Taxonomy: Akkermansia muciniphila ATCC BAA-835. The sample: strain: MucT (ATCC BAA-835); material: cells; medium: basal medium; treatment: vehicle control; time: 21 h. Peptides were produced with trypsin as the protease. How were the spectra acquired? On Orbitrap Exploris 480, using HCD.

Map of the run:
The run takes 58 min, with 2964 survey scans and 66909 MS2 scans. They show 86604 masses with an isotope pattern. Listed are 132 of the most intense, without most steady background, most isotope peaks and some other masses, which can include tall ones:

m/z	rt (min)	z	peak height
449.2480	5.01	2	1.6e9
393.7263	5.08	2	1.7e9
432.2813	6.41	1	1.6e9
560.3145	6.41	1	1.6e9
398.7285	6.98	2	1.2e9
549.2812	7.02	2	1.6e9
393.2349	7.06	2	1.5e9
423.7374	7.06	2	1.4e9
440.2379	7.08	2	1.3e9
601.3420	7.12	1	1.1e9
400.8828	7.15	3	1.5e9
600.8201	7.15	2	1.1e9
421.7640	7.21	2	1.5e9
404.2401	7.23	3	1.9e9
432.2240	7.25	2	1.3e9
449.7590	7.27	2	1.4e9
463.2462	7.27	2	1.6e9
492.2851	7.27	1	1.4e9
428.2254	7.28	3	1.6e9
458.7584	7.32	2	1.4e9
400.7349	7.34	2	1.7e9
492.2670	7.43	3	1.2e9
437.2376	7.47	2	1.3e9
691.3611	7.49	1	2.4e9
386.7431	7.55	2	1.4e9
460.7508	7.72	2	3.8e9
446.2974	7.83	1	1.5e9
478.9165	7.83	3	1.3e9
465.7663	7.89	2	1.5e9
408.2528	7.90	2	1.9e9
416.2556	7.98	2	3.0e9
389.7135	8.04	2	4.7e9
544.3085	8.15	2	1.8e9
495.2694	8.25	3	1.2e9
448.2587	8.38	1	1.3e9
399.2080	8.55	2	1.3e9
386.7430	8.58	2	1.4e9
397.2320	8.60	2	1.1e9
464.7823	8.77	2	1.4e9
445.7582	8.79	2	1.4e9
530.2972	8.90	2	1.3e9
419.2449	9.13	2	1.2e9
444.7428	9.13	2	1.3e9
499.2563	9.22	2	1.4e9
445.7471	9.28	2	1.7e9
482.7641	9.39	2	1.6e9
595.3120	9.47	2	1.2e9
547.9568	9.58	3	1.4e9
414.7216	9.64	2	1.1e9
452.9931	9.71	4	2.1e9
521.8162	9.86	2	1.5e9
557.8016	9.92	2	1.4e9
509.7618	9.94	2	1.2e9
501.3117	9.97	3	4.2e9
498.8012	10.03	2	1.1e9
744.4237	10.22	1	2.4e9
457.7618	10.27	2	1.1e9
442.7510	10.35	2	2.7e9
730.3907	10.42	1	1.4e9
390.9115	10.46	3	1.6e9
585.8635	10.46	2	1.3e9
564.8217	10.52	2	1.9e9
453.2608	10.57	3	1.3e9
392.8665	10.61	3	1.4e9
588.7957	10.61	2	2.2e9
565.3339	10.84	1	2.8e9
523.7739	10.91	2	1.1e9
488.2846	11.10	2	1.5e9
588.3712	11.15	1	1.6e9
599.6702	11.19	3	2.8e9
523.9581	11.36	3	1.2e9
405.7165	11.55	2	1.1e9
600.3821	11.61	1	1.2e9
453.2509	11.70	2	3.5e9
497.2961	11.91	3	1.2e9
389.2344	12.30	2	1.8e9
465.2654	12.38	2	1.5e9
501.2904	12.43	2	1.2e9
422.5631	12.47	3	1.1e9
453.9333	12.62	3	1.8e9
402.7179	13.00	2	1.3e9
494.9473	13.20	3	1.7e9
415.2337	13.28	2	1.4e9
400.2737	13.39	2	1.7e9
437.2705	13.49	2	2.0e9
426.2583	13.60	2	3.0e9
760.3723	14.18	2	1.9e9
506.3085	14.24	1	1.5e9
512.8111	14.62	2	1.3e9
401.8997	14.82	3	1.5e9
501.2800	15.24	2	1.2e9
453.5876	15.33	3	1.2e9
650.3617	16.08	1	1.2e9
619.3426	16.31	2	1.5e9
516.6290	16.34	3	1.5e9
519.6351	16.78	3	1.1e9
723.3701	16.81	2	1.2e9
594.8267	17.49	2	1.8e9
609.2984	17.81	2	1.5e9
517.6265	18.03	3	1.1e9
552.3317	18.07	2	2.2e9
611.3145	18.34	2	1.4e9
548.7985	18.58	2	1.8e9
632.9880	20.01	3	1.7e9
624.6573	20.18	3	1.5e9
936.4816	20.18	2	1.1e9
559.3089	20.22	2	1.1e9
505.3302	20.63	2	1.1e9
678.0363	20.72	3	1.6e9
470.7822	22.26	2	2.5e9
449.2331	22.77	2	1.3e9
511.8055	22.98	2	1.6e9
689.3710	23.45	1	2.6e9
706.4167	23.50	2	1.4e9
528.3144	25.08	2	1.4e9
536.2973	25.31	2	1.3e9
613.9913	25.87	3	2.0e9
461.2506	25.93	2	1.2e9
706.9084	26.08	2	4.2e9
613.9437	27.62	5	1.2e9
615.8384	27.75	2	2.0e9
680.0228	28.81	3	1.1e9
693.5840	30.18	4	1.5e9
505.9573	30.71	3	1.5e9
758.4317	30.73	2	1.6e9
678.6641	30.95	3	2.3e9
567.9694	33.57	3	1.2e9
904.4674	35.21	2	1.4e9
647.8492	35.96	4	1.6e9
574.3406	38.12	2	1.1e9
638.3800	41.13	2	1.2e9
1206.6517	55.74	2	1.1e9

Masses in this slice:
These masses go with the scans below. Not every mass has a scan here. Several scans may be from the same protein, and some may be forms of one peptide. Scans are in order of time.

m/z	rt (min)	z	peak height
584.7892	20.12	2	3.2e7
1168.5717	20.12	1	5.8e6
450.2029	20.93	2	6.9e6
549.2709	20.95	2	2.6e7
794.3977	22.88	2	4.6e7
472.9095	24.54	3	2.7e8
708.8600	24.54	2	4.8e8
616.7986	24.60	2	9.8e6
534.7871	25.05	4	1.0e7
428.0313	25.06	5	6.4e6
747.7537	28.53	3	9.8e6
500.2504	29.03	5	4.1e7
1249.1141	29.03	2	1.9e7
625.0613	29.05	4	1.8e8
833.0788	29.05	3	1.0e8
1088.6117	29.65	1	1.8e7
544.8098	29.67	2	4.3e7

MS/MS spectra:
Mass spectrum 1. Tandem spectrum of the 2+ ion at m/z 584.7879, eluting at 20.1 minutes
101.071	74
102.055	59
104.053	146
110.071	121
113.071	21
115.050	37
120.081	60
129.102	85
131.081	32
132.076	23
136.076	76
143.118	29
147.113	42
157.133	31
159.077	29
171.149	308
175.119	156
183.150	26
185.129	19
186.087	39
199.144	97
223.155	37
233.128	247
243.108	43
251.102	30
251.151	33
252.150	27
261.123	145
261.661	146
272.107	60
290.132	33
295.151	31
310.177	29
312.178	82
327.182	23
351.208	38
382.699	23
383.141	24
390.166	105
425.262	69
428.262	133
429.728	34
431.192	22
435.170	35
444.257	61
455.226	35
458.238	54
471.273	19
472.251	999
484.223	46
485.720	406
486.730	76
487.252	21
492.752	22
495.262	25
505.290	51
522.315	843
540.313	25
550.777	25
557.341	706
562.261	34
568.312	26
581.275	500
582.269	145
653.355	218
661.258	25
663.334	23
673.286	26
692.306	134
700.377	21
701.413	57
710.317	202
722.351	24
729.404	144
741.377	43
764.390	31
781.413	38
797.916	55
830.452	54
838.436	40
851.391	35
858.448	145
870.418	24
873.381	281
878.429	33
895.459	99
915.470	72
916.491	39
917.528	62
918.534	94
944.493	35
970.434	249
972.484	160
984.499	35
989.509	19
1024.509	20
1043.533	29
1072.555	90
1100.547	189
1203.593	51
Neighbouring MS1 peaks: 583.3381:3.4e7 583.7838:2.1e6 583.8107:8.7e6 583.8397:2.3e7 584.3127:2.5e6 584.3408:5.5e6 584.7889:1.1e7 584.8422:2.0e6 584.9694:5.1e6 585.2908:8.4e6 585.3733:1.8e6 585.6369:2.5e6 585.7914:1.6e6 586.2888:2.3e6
Rank 1: VVPYEPC[Propionamide]YK
Chance of being right: 90%
Close rivals: none found
From: Transcriptional regulator, MarR family with acetyltransferase activity (Amuc_0834, B2UQD2)
Annotation: y1 (147.113), y2 (310.177), y3 (484.223), y4 (581.275), y5 (710.317), y6 (873.381), y7 (970.434), y7^2 (485.720), b2 (199.144), y1-H2O (129.102), y5-H2O (692.306), a2 (171.149), internal PYE (390.166), internal PC[Propionamide]Y (435.170), immonium E (102.055), immonium Y (136.076)

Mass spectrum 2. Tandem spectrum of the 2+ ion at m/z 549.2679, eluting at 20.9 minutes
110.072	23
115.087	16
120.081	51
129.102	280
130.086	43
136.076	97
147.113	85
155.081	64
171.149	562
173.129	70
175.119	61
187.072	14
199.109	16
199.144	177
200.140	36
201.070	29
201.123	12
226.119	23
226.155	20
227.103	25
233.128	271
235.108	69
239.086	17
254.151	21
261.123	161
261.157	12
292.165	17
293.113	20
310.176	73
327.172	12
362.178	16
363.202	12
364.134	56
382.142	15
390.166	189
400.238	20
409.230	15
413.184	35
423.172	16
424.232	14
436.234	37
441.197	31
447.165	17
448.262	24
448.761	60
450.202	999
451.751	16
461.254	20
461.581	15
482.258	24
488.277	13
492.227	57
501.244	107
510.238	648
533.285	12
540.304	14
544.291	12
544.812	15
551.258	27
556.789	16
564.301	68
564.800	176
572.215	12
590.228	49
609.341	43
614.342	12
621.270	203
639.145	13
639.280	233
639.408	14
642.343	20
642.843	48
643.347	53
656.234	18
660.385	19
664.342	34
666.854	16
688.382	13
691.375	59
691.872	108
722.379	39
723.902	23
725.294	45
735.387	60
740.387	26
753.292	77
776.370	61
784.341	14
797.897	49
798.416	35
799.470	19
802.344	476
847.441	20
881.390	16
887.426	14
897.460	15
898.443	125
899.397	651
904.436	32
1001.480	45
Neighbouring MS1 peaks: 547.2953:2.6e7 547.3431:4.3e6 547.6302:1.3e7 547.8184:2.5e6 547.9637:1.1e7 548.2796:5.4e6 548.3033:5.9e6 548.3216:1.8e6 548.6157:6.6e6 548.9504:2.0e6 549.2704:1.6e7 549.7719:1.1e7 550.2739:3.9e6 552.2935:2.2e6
Relative to scan 1, the neutral mass is about 71.04 Da lighter. Shared peaks include scan 1's b2, y1 and y2. Shifted by that mass: scan 1's y3 to 413.184, y4 to 510.238, y5 to 639.280, y6 to 802.344, y7 to 899.397.
Rank 1: VVPYEPCYK
Chance of being right: 90%
Close rivals: none found
From: Transcriptional regulator, MarR family with acetyltransferase activity (Amuc_0834, B2UQD2)
Annotation: y1 (147.113), y2 (310.176), y3 (413.184), y4 (510.238), y5 (639.280), y6 (802.344), y7 (899.397), y7^2 (450.202), b2 (199.144), y1-H2O (129.102), y1-NH3 (130.086), y2-H2O (292.165), y4-H2O (492.227), y5-H2O (621.270), y6-H2O (784.341), y7-H2O (881.390), y7-H2O^2 (441.197), a2 (171.149), internal EP-CO (199.109), internal PC (201.070), internal EP (227.103), internal PY-CO (233.128), internal PY (261.123), internal YE (293.113), internal PCY (364.134), internal PYE (390.166), internal PYEPC (590.228), internal PYEPCY (753.292), immonium Y (136.076)

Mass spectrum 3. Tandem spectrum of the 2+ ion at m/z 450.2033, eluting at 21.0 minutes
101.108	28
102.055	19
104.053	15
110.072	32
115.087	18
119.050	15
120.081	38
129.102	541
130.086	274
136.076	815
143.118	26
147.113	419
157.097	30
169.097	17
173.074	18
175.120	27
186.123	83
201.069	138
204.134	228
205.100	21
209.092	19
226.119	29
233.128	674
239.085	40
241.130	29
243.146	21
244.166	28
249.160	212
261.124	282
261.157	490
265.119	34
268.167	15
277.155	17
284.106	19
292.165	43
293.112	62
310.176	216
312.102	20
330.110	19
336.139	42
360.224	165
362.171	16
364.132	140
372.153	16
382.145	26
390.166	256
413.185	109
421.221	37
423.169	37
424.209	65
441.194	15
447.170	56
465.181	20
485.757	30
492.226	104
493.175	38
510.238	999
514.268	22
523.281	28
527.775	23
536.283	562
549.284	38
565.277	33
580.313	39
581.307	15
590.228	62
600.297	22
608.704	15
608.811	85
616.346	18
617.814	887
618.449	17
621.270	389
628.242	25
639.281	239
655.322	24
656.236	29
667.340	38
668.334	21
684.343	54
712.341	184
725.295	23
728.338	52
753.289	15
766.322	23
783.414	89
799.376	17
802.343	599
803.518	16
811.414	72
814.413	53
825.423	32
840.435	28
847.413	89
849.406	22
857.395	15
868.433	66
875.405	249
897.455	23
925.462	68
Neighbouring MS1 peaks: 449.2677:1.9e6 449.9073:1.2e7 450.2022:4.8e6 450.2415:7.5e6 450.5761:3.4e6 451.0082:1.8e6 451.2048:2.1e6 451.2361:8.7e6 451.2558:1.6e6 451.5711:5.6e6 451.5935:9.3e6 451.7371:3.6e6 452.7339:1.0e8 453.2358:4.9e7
Compared with scan 2, this peptide measures about 198.13 Da lighter. The two peak together, so the shorter may have broken off the longer in the ion source. Shared peaks include that scan's y1, y2, y3, y4, y5 and y6.
Rank 1: PYEPCYK
Chance of being right: 99%
Close rivals: none found
From: Transcriptional regulator, MarR family with acetyltransferase activity (Amuc_0834, B2UQD2)
Annotation: y1 (147.113), y2 (310.176), y3 (413.185), y4 (510.238), y5 (639.281), y6 (802.343), b2 (261.124), b3 (390.166), b5 (590.228), b6 (753.289), y1-H2O (129.102), y1-NH3 (130.086), y2-H2O (292.165), y4-H2O (492.226), y5-H2O (621.270), b3-H2O (372.153), a2 (233.128), a3 (362.171), a6 (725.295), p-H2O^2 (441.194), internal PC-CO (173.074), internal PC (201.069), internal YE-CO (265.119), internal YE (293.112), internal EPC-H2O (312.102), internal EPC (330.110), internal PCY (364.132), internal YEPC (493.175), immonium K (101.108), immonium E (102.055), immonium Y (136.076)

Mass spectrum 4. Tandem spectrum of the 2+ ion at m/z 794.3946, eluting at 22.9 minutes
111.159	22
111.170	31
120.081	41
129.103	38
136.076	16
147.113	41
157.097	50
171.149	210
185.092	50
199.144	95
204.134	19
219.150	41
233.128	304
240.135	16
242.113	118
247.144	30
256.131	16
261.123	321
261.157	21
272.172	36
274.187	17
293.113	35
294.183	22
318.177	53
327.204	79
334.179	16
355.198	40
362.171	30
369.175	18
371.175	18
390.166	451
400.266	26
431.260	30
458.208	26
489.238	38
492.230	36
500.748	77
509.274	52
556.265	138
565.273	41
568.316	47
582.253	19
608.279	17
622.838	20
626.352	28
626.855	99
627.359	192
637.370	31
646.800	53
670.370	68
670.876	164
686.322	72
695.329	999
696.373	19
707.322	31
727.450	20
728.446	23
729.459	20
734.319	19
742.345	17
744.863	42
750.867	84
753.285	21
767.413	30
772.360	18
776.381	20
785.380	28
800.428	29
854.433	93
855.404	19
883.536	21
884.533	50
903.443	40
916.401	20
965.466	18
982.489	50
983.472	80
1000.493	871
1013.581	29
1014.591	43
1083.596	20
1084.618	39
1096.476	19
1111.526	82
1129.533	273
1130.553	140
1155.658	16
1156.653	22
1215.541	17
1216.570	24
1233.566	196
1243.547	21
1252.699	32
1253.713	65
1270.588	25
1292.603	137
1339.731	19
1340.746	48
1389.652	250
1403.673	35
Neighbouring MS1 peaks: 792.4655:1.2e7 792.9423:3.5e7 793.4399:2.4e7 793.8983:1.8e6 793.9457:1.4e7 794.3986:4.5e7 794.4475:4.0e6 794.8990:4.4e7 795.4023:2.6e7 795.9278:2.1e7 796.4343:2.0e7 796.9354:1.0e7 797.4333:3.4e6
Compared with scan 2, the neutral mass is about 490.25 Da heavier. The peaks in common include scan 2's b2 and y1. Moved by the same mass: that scan's y2 to 800.428 (y6 here), y3 to 903.443 (y7 here), y4 to 1000.493 (y8 here), y5 to 1129.533 (y9 here), y6 to 1292.603 (y10 here).
Rank 1: VVPYEPCYKNTFK
Chance of being right: 99%
Close rivals: none found
From: Transcriptional regulator, MarR family with acetyltransferase activity (Amuc_0834, B2UQD2)
Annotation: y1 (147.113), y2 (294.183), y4 (509.274), y5 (637.370), y6 (800.428), y7 (903.443), y8 (1000.493), y8^2 (500.748), y9 (1129.533), y9^2 (565.273), y10 (1292.603), y10^2 (646.800), y11 (1389.652), y11^2 (695.329), y12^2 (744.863), b2 (199.144), y1-H2O (129.103), y8-H2O (982.489), y8-NH3 (983.472), y8-NH3^2 (492.230), y9-H2O (1111.526), y9-H2O^2 (556.265), y11-H2O^2 (686.322), a2 (171.149), p-H2O^2 (785.380), internal PY-CO (233.128), internal PY (261.123), internal YE (293.113), internal PYE (390.166), internal VPYE (489.238), internal PCYKNT (707.322), immonium F (120.081), immonium Y (136.076)
Another precursor seems to contribute: SPGICFESAQHLNGK/2 at m/z 794.38, with b2 (185.092), y2 (204.134), b3 (242.113), y3 (318.177), b4 (355.198), y4 (431.260), b5 (458.208), b7 (734.319), y7 (767.413), y10 (1130.553), y11 (1233.566), b12 (1270.588), y13 (1403.673)

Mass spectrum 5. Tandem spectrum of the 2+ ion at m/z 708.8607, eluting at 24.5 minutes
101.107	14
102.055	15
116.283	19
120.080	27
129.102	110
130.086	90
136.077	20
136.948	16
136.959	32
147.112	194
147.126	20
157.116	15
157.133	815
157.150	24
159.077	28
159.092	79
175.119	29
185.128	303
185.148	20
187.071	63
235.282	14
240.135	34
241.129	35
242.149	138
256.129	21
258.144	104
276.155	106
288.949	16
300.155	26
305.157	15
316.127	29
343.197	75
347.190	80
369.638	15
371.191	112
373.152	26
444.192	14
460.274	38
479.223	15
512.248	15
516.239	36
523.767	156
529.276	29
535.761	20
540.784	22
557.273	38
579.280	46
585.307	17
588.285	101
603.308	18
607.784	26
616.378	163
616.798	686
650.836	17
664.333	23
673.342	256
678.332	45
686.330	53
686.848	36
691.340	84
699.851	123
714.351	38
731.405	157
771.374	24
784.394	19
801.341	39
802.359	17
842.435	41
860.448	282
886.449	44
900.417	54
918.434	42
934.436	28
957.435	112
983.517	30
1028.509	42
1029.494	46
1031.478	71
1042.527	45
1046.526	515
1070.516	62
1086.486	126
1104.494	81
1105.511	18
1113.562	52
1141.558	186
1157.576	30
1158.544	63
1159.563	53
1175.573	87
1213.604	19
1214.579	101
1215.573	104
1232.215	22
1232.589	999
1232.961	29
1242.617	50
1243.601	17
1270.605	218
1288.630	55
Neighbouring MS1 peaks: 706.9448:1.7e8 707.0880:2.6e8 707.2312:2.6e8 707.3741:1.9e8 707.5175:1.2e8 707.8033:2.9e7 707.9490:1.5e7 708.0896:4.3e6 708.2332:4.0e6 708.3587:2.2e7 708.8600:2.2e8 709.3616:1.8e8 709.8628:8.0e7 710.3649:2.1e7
Rank 1: AIGEWEDRLAEK
Chance of being right: 99%
Close rivals: none found
From: Transcriptional regulator, MarR family with acetyltransferase activity (Amuc_0834, B2UQD2)
Annotation: y1 (147.112), y2 (276.155), y3 (347.190), y4 (460.274), y5 (616.378), y6 (731.405), y7 (860.448), y8 (1046.526), y8^2 (523.767), y9 (1175.573), y9^2 (588.285), y10 (1232.589), y10^2 (616.798), y11^2 (673.342), b2 (185.128), b3 (242.149), b4 (371.191), b5 (557.273), b7 (801.341), b8 (957.435), b8^2 (479.223), b9 (1070.516), b9^2 (535.761), b10 (1141.558), b11 (1270.605), y1-H2O (129.102), y1-NH3 (130.086), y2-H2O (258.144), y7-H2O (842.435), y8-H2O (1028.509), y8-NH3 (1029.494), y9-NH3 (1158.544), y9-H2O^2 (579.280), y10-H2O (1214.579), y10-NH3 (1215.573), y10-H2O^2 (607.784), y11-H2O^2 (664.333), a2 (157.133), a4 (343.197), a5 (529.276), a9 (1042.527), a10 (1113.562), a11 (1242.617), p-H2O^2 (699.851), internal GE-CO (159.077), internal GE (187.071), internal IGE (300.155), internal EW (316.127), internal GEW (373.152), immonium K (101.107), immonium E (102.055), immonium W (159.092)

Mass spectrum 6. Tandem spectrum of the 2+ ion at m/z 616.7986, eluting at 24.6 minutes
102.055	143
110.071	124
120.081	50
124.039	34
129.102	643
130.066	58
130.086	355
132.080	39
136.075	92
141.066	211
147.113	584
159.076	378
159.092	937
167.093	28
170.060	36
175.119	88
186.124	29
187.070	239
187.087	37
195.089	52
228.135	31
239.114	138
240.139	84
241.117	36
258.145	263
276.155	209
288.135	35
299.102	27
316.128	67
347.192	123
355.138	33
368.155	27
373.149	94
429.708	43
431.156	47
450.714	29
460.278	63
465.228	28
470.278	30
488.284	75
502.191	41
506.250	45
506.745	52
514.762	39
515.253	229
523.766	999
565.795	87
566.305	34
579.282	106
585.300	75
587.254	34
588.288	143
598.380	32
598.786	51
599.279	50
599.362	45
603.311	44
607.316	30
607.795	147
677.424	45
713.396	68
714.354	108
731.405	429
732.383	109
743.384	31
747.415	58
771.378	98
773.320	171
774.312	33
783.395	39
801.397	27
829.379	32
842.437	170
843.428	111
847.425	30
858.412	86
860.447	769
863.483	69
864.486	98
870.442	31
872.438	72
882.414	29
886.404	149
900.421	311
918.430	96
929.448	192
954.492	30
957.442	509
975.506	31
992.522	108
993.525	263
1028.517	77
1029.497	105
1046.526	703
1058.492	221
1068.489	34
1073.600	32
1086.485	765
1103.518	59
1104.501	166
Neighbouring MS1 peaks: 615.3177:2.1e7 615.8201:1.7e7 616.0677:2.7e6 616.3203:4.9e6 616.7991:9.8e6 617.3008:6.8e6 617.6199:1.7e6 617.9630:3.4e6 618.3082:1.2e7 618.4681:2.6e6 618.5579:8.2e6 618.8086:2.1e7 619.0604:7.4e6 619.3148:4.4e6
Against scan 5, this peptide measures about 184.12 Da lighter. Recurring here: scan 5's y2, y3, y4, y6, y7, y8, y8^2 and y9^2. Moved by the same mass: scan 5's b4 to 187.070 (b2 here), b5 to 373.149 (b3 here), b8 to 773.320 (b6 here), b9 to 886.404 (b7 here), b10 to 957.442 (b8 here).
Rank 1: GEWEDRLAEK
Chance of being right: 99%
Close rivals: none found
From: Transcriptional regulator, MarR family with acetyltransferase activity (Amuc_0834, B2UQD2)
Annotation: y1 (147.113), y2 (276.155), y3 (347.192), y4 (460.278), y6 (731.405), y7 (860.447), y8 (1046.526), y8^2 (523.766), y9^2 (588.288), b2 (187.070), b3 (373.149), b4 (502.191), b6 (773.320), b7 (886.404), b8 (957.442), b9 (1086.485), y1-H2O (129.102), y1-NH3 (130.086), y2-H2O (258.145), y6-H2O (713.396), y7-H2O (842.437), y7-NH3 (843.428), y8-H2O (1028.517), y8-NH3 (1029.497), y8-H2O^2 (514.762), y8-NH3^2 (515.253), y9-H2O^2 (579.282), b3-H2O (355.138), a2 (159.076), a7 (858.412), a8 (929.448), a9 (1058.492), p-H2O^2 (607.795), internal EW-CO (288.135), internal EW (316.128), internal WED (431.156), internal WEDR (587.254), immonium E (102.055), immonium W (159.092)

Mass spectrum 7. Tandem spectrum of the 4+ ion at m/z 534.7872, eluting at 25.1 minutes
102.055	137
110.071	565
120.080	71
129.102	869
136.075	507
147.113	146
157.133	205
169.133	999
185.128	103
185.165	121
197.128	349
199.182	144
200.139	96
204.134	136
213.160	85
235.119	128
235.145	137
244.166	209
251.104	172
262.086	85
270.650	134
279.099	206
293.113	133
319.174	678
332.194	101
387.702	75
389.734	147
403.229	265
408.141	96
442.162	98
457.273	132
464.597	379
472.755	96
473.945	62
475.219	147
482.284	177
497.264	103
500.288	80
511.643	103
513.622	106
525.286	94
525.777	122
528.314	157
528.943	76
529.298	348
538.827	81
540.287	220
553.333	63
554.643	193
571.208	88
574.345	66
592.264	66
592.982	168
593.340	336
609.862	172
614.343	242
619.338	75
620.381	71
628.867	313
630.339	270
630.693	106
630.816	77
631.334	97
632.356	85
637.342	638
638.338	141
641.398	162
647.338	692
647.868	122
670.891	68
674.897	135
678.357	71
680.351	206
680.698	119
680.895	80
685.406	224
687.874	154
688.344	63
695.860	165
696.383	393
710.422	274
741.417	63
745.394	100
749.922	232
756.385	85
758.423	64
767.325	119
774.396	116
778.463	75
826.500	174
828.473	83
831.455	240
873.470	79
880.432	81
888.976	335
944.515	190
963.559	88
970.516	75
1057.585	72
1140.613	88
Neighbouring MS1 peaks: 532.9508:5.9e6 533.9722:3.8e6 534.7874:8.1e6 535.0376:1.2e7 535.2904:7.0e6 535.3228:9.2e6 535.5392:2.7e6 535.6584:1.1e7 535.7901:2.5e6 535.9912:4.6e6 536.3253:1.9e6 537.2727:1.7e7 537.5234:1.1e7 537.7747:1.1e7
Rank 1: PVYDYELAKLAVHPHAQGK
Chance of being right: 99%
Close rivals: none found
From: Transcriptional regulator, MarR family with acetyltransferase activity (Amuc_0834, B2UQD2)
Annotation: y1 (147.113), y2 (204.134), y3 (332.194), y4 (403.229), y5 (540.287), y5^2 (270.650), y6 (637.342), y6^2 (319.174), y7 (774.396), y7^2 (387.702), y8 (873.470), y9 (944.515), y9^2 (472.755), y10 (1057.585), y10^2 (529.298), y11^2 (593.340), y12^2 (628.867), y13^2 (685.406), y13^3 (457.273), y14^2 (749.922), y14^3 (500.288), y15^2 (831.455), y15^3 (554.643), y16^2 (888.976), y16^3 (592.982), y17^2 (970.516), y17^3 (647.338), y18^3 (680.351), b2 (197.128), b4 (475.219), b6 (767.325), y1-H2O (129.102), y14-NH3^2 (741.417), a2 (169.133), internal LA-CO (157.133), internal LA (185.128), internal AK (200.139), internal HP (235.119), internal YD-CO (251.104), internal YD (279.099), internal YE (293.113), internal DYE (408.141), internal YDY (442.162), immonium E (102.055), immonium H (110.071), immonium Y (136.075)

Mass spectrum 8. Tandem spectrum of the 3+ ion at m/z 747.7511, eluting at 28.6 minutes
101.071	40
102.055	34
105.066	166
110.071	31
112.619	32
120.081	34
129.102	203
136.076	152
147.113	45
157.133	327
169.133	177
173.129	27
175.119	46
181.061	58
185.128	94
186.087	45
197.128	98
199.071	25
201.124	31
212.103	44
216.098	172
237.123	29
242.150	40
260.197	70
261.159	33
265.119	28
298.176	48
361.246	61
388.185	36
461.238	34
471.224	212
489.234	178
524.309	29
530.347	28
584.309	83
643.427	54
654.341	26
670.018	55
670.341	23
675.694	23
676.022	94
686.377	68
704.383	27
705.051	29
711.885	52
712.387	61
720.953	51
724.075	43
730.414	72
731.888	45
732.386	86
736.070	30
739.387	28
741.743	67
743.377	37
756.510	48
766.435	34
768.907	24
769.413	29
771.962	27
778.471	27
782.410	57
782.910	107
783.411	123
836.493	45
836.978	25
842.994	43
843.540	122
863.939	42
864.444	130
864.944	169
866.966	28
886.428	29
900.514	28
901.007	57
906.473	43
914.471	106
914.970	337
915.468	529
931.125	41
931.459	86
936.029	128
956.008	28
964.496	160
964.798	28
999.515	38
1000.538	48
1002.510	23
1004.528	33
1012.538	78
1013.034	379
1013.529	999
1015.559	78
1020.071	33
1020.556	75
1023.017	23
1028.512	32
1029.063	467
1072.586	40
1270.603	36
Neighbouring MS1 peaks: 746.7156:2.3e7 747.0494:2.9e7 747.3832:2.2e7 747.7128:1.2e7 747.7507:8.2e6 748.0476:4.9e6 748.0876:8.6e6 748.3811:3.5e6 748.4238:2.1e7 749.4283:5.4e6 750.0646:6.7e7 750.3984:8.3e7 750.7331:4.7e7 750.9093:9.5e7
Relative to scan 5, this peptide measures about 824.52 Da heavier. Shared peaks include scan 5's b2, b3, b11 and y1. Shifted by that mass, divided by the ion's charge: scan 5's y8^2 to 936.029 (y15^2 here), y9^2 to 1000.538 (y16^2 here), y10^2 to 1029.063 (y17^2 here).
Rank 1: AIGEWEDRLAEKSLLQRVK
Chance of being right: 99%
Close rivals: none found
From: Transcriptional regulator, MarR family with acetyltransferase activity (Amuc_0834, B2UQD2)
Annotation: y1 (147.113), y4 (530.347), y5 (643.427), y6 (756.510), y7 (843.540), y12^2 (720.953), y13^2 (778.471), y14^2 (842.994), y15^2 (936.029), y16^2 (1000.538), y17^2 (1029.063), y17^3 (686.377), y18^3 (724.075), b2 (185.128), b3 (242.150), b11 (1270.603), b13^2 (743.377), y1-H2O (129.102), y17-H2O^2 (1020.071), y17-NH3^2 (1020.556), a2 (157.133), p-H2O^3 (741.743), immonium Q (101.071), immonium E (102.055)

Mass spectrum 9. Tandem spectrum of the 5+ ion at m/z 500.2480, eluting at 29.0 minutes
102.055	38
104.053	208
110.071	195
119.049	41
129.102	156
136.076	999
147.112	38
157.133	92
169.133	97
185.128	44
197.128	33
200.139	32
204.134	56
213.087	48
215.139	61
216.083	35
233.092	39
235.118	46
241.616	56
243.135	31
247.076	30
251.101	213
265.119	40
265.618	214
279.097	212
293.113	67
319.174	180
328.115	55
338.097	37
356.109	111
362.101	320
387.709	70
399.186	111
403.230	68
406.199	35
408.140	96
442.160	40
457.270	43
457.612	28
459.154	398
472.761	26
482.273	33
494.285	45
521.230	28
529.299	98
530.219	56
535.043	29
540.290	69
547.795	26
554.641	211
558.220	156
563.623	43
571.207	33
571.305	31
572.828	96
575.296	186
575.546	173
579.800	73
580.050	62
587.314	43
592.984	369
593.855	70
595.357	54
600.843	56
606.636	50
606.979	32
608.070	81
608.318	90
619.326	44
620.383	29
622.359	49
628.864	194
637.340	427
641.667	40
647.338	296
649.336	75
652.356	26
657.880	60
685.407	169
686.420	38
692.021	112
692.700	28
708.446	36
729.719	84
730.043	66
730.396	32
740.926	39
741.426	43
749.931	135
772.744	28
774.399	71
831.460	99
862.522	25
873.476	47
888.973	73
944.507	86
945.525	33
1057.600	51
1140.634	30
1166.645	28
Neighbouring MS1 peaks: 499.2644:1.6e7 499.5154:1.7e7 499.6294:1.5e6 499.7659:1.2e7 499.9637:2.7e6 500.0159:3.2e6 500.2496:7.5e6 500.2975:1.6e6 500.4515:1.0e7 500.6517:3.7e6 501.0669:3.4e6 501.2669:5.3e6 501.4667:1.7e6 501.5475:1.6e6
Relative to scan 7, the neutral mass is about 361.08 Da heavier. The peaks in common include scan 7's y13^2, y13^3, y14^2, y15^2, y15^3, y16^2, y16^3 and y17^3. Moved by the same mass: that scan's b2 to 558.220 (b5 here).
Rank 1: MDDPVYDYELAKLAVHPHAQGK
Chance of being right: 99%
Close rivals: none found
From: Transcriptional regulator, MarR family with acetyltransferase activity (Amuc_0834, B2UQD2)
Annotation: y1 (147.112), y2 (204.134), y4 (403.230), y5 (540.290), y6 (637.340), y6^2 (319.174), y7 (774.399), y7^2 (387.709), y8 (873.476), y9 (944.507), y9^2 (472.761), y10 (1057.600), y10^2 (529.299), y12^2 (628.864), y13^2 (685.407), y13^3 (457.270), y14^2 (749.931), y15^2 (831.460), y15^3 (554.641), y16^2 (888.973), y16^3 (592.984), y17^3 (647.338), b2 (247.076), b3 (362.101), b4 (459.154), b5 (558.220), y1-H2O (129.102), y14-H2O^2 (740.926), internal LA-CO (157.133), internal PV-CO (169.133), internal LA (185.128), internal PV (197.128), internal AK (200.139), internal DP (213.087), internal EL-CO (215.139), internal HP (235.118), internal EL (243.135), internal YD-CO (251.101), internal YE-CO (265.119), internal YD (279.097), internal YE (293.113), internal DDP (328.115), internal YEL (406.199), internal DYE (408.140), internal YDY (442.160), internal YDYE (571.207), immonium E (102.055), immonium M (104.053), immonium H (110.071), immonium Y (136.076), y14-H2O^2 13C (741.426)

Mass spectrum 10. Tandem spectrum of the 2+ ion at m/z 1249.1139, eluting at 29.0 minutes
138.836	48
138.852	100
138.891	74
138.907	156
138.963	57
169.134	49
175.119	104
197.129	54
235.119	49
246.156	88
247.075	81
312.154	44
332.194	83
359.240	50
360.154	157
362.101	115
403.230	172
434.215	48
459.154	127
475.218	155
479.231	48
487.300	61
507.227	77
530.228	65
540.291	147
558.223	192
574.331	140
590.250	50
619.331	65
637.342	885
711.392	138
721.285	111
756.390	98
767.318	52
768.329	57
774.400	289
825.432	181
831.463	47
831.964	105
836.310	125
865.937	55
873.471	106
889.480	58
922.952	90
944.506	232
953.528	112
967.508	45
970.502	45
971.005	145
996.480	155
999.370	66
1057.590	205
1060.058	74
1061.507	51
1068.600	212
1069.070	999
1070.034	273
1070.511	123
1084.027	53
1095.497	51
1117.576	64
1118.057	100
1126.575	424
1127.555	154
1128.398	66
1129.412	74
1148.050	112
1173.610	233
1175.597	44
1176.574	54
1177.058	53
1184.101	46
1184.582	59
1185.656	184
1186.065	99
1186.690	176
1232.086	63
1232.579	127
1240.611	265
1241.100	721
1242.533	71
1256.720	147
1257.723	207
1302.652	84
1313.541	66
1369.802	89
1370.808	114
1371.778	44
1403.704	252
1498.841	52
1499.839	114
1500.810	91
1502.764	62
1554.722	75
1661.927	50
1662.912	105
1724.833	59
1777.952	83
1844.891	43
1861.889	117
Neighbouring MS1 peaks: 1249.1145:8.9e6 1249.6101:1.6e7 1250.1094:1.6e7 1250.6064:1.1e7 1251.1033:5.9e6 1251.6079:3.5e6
The same neutral mass as scan 9, at another charge and at about the same time. The peaks in common include scan 9's y4, y5, y6, y7, y8, y9, y10 and y15^2.
Rank 1: MDDPVYDYELAKLAVHPHAQGK
Chance of being right: 99%
Close rivals: none found
From: Transcriptional regulator, MarR family with acetyltransferase activity (Amuc_0834, B2UQD2)
Annotation: y3 (332.194), y4 (403.230), y5 (540.291), y6 (637.342), y7 (774.400), y8 (873.471), y9 (944.506), y10 (1057.590), y12 (1256.720), y13 (1369.802), y14 (1498.841), y15 (1661.927), y15^2 (831.463), y17^2 (970.502), b2 (247.075), b3 (362.101), b4 (459.154), b5 (558.223), b6 (721.285), b7 (836.310), b8 (999.370), y19-NH3^2 (1060.058), y20-NH3^2 (1117.576), a5 (530.228), p-NH3^2 (1240.611), internal DPV (312.154), internal PHAQ (434.215), internal DPVY (475.218), y12 13C (1257.723), y13 13C (1370.808)

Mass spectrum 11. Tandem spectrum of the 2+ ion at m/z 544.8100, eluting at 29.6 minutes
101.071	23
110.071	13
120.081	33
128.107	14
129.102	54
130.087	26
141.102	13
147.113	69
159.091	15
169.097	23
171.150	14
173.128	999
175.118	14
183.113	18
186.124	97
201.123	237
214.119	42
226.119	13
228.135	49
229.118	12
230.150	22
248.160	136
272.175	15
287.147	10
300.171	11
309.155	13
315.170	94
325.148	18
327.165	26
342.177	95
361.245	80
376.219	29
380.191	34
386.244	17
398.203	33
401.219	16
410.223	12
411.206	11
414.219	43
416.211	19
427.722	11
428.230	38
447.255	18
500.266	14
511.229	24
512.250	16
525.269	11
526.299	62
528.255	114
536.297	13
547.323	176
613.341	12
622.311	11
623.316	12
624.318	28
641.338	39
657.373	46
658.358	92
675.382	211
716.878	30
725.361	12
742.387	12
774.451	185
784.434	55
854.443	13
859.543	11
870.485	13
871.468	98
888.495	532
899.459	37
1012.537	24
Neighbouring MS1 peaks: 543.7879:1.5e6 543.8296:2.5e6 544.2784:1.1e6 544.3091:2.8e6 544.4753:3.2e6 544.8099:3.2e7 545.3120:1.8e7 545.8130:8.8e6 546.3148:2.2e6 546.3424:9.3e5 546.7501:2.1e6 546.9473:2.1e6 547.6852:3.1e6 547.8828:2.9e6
Rank 1: SLNVQWITK
Chance of being right: 99%
Close rivals: none found
From: Transcriptional regulator, MarR family with acetyltransferase activity (Amuc_0834, B2UQD2)
Annotation: y1 (147.113), y2 (248.160), y3 (361.245), y4 (547.323), y5 (675.382), y6 (774.451), y7 (888.495), b2 (201.123), y1-H2O (129.102), y1-NH3 (130.087), y2-H2O (230.150), y5-H2O (657.373), y5-NH3 (658.358), y7-H2O (870.485), y7-NH3 (871.468), b2-H2O (183.113), b5-NH3 (525.269), a2 (173.128), p-NH3^2 (536.297), internal NV-CO (186.124), internal NV (214.119), internal LN (228.135), internal WI-CO (272.175), internal WI (300.171), internal NVQ (342.177), internal WIT (401.219), internal QWI (428.230), internal NVQW (528.255), immonium Q (101.071), immonium W (159.091)

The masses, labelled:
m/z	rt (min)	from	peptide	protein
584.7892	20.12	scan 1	VVPYEPC[Propionamide]YK	Transcriptional regulator, MarR family with acetyltransferase activity (B2UQD2)
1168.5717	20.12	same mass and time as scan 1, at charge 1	VVPYEPC[Propionamide]YK	Transcriptional regulator, MarR family with acetyltransferase activity (B2UQD2)
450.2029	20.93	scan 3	PYEPCYK	Transcriptional regulator, MarR family with acetyltransferase activity (B2UQD2)
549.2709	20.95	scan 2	VVPYEPCYK	Transcriptional regulator, MarR family with acetyltransferase activity (B2UQD2)
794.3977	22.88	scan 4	VVPYEPCYKNTFK	Transcriptional regulator, MarR family with acetyltransferase activity (B2UQD2)
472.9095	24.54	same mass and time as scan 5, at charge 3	AIGEWEDRLAEK	Transcriptional regulator, MarR family with acetyltransferase activity (B2UQD2)
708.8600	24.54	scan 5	AIGEWEDRLAEK	Transcriptional regulator, MarR family with acetyltransferase activity (B2UQD2)
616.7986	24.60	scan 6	GEWEDRLAEK	Transcriptional regulator, MarR family with acetyltransferase activity (B2UQD2)
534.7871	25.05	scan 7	PVYDYELAKLAVHPHAQGK	Transcriptional regulator, MarR family with acetyltransferase activity (B2UQD2)
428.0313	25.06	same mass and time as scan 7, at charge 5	PVYDYELAKLAVHPHAQGK	Transcriptional regulator, MarR family with acetyltransferase activity (B2UQD2)
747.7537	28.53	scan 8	AIGEWEDRLAEKSLLQRVK	Transcriptional regulator, MarR family with acetyltransferase activity (B2UQD2)
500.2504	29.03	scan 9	MDDPVYDYELAKLAVHPHAQGK	Transcriptional regulator, MarR family with acetyltransferase activity (B2UQD2)
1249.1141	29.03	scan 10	MDDPVYDYELAKLAVHPHAQGK	Transcriptional regulator, MarR family with acetyltransferase activity (B2UQD2)
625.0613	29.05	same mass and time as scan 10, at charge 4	MDDPVYDYELAKLAVHPHAQGK	Transcriptional regulator, MarR family with acetyltransferase activity (B2UQD2)
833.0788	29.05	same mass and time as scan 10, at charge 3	MDDPVYDYELAKLAVHPHAQGK	Transcriptional regulator, MarR family with acetyltransferase activity (B2UQD2)
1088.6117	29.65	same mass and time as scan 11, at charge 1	SLNVQWITK	Transcriptional regulator, MarR family with acetyltransferase activity (B2UQD2)
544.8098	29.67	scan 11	SLNVQWITK	Transcriptional regulator, MarR family with acetyltransferase activity (B2UQD2)

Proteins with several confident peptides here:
- Scans 1, 2, 3, 4, 5, 6, 7, 8, 9, 10 and 11: 9 peptides of Transcriptional regulator, MarR family with acetyltransferase activity (Amuc_0834, B2UQD2). These scans cover residues 136-154, 167-188 and 232-253 of its 318 residues.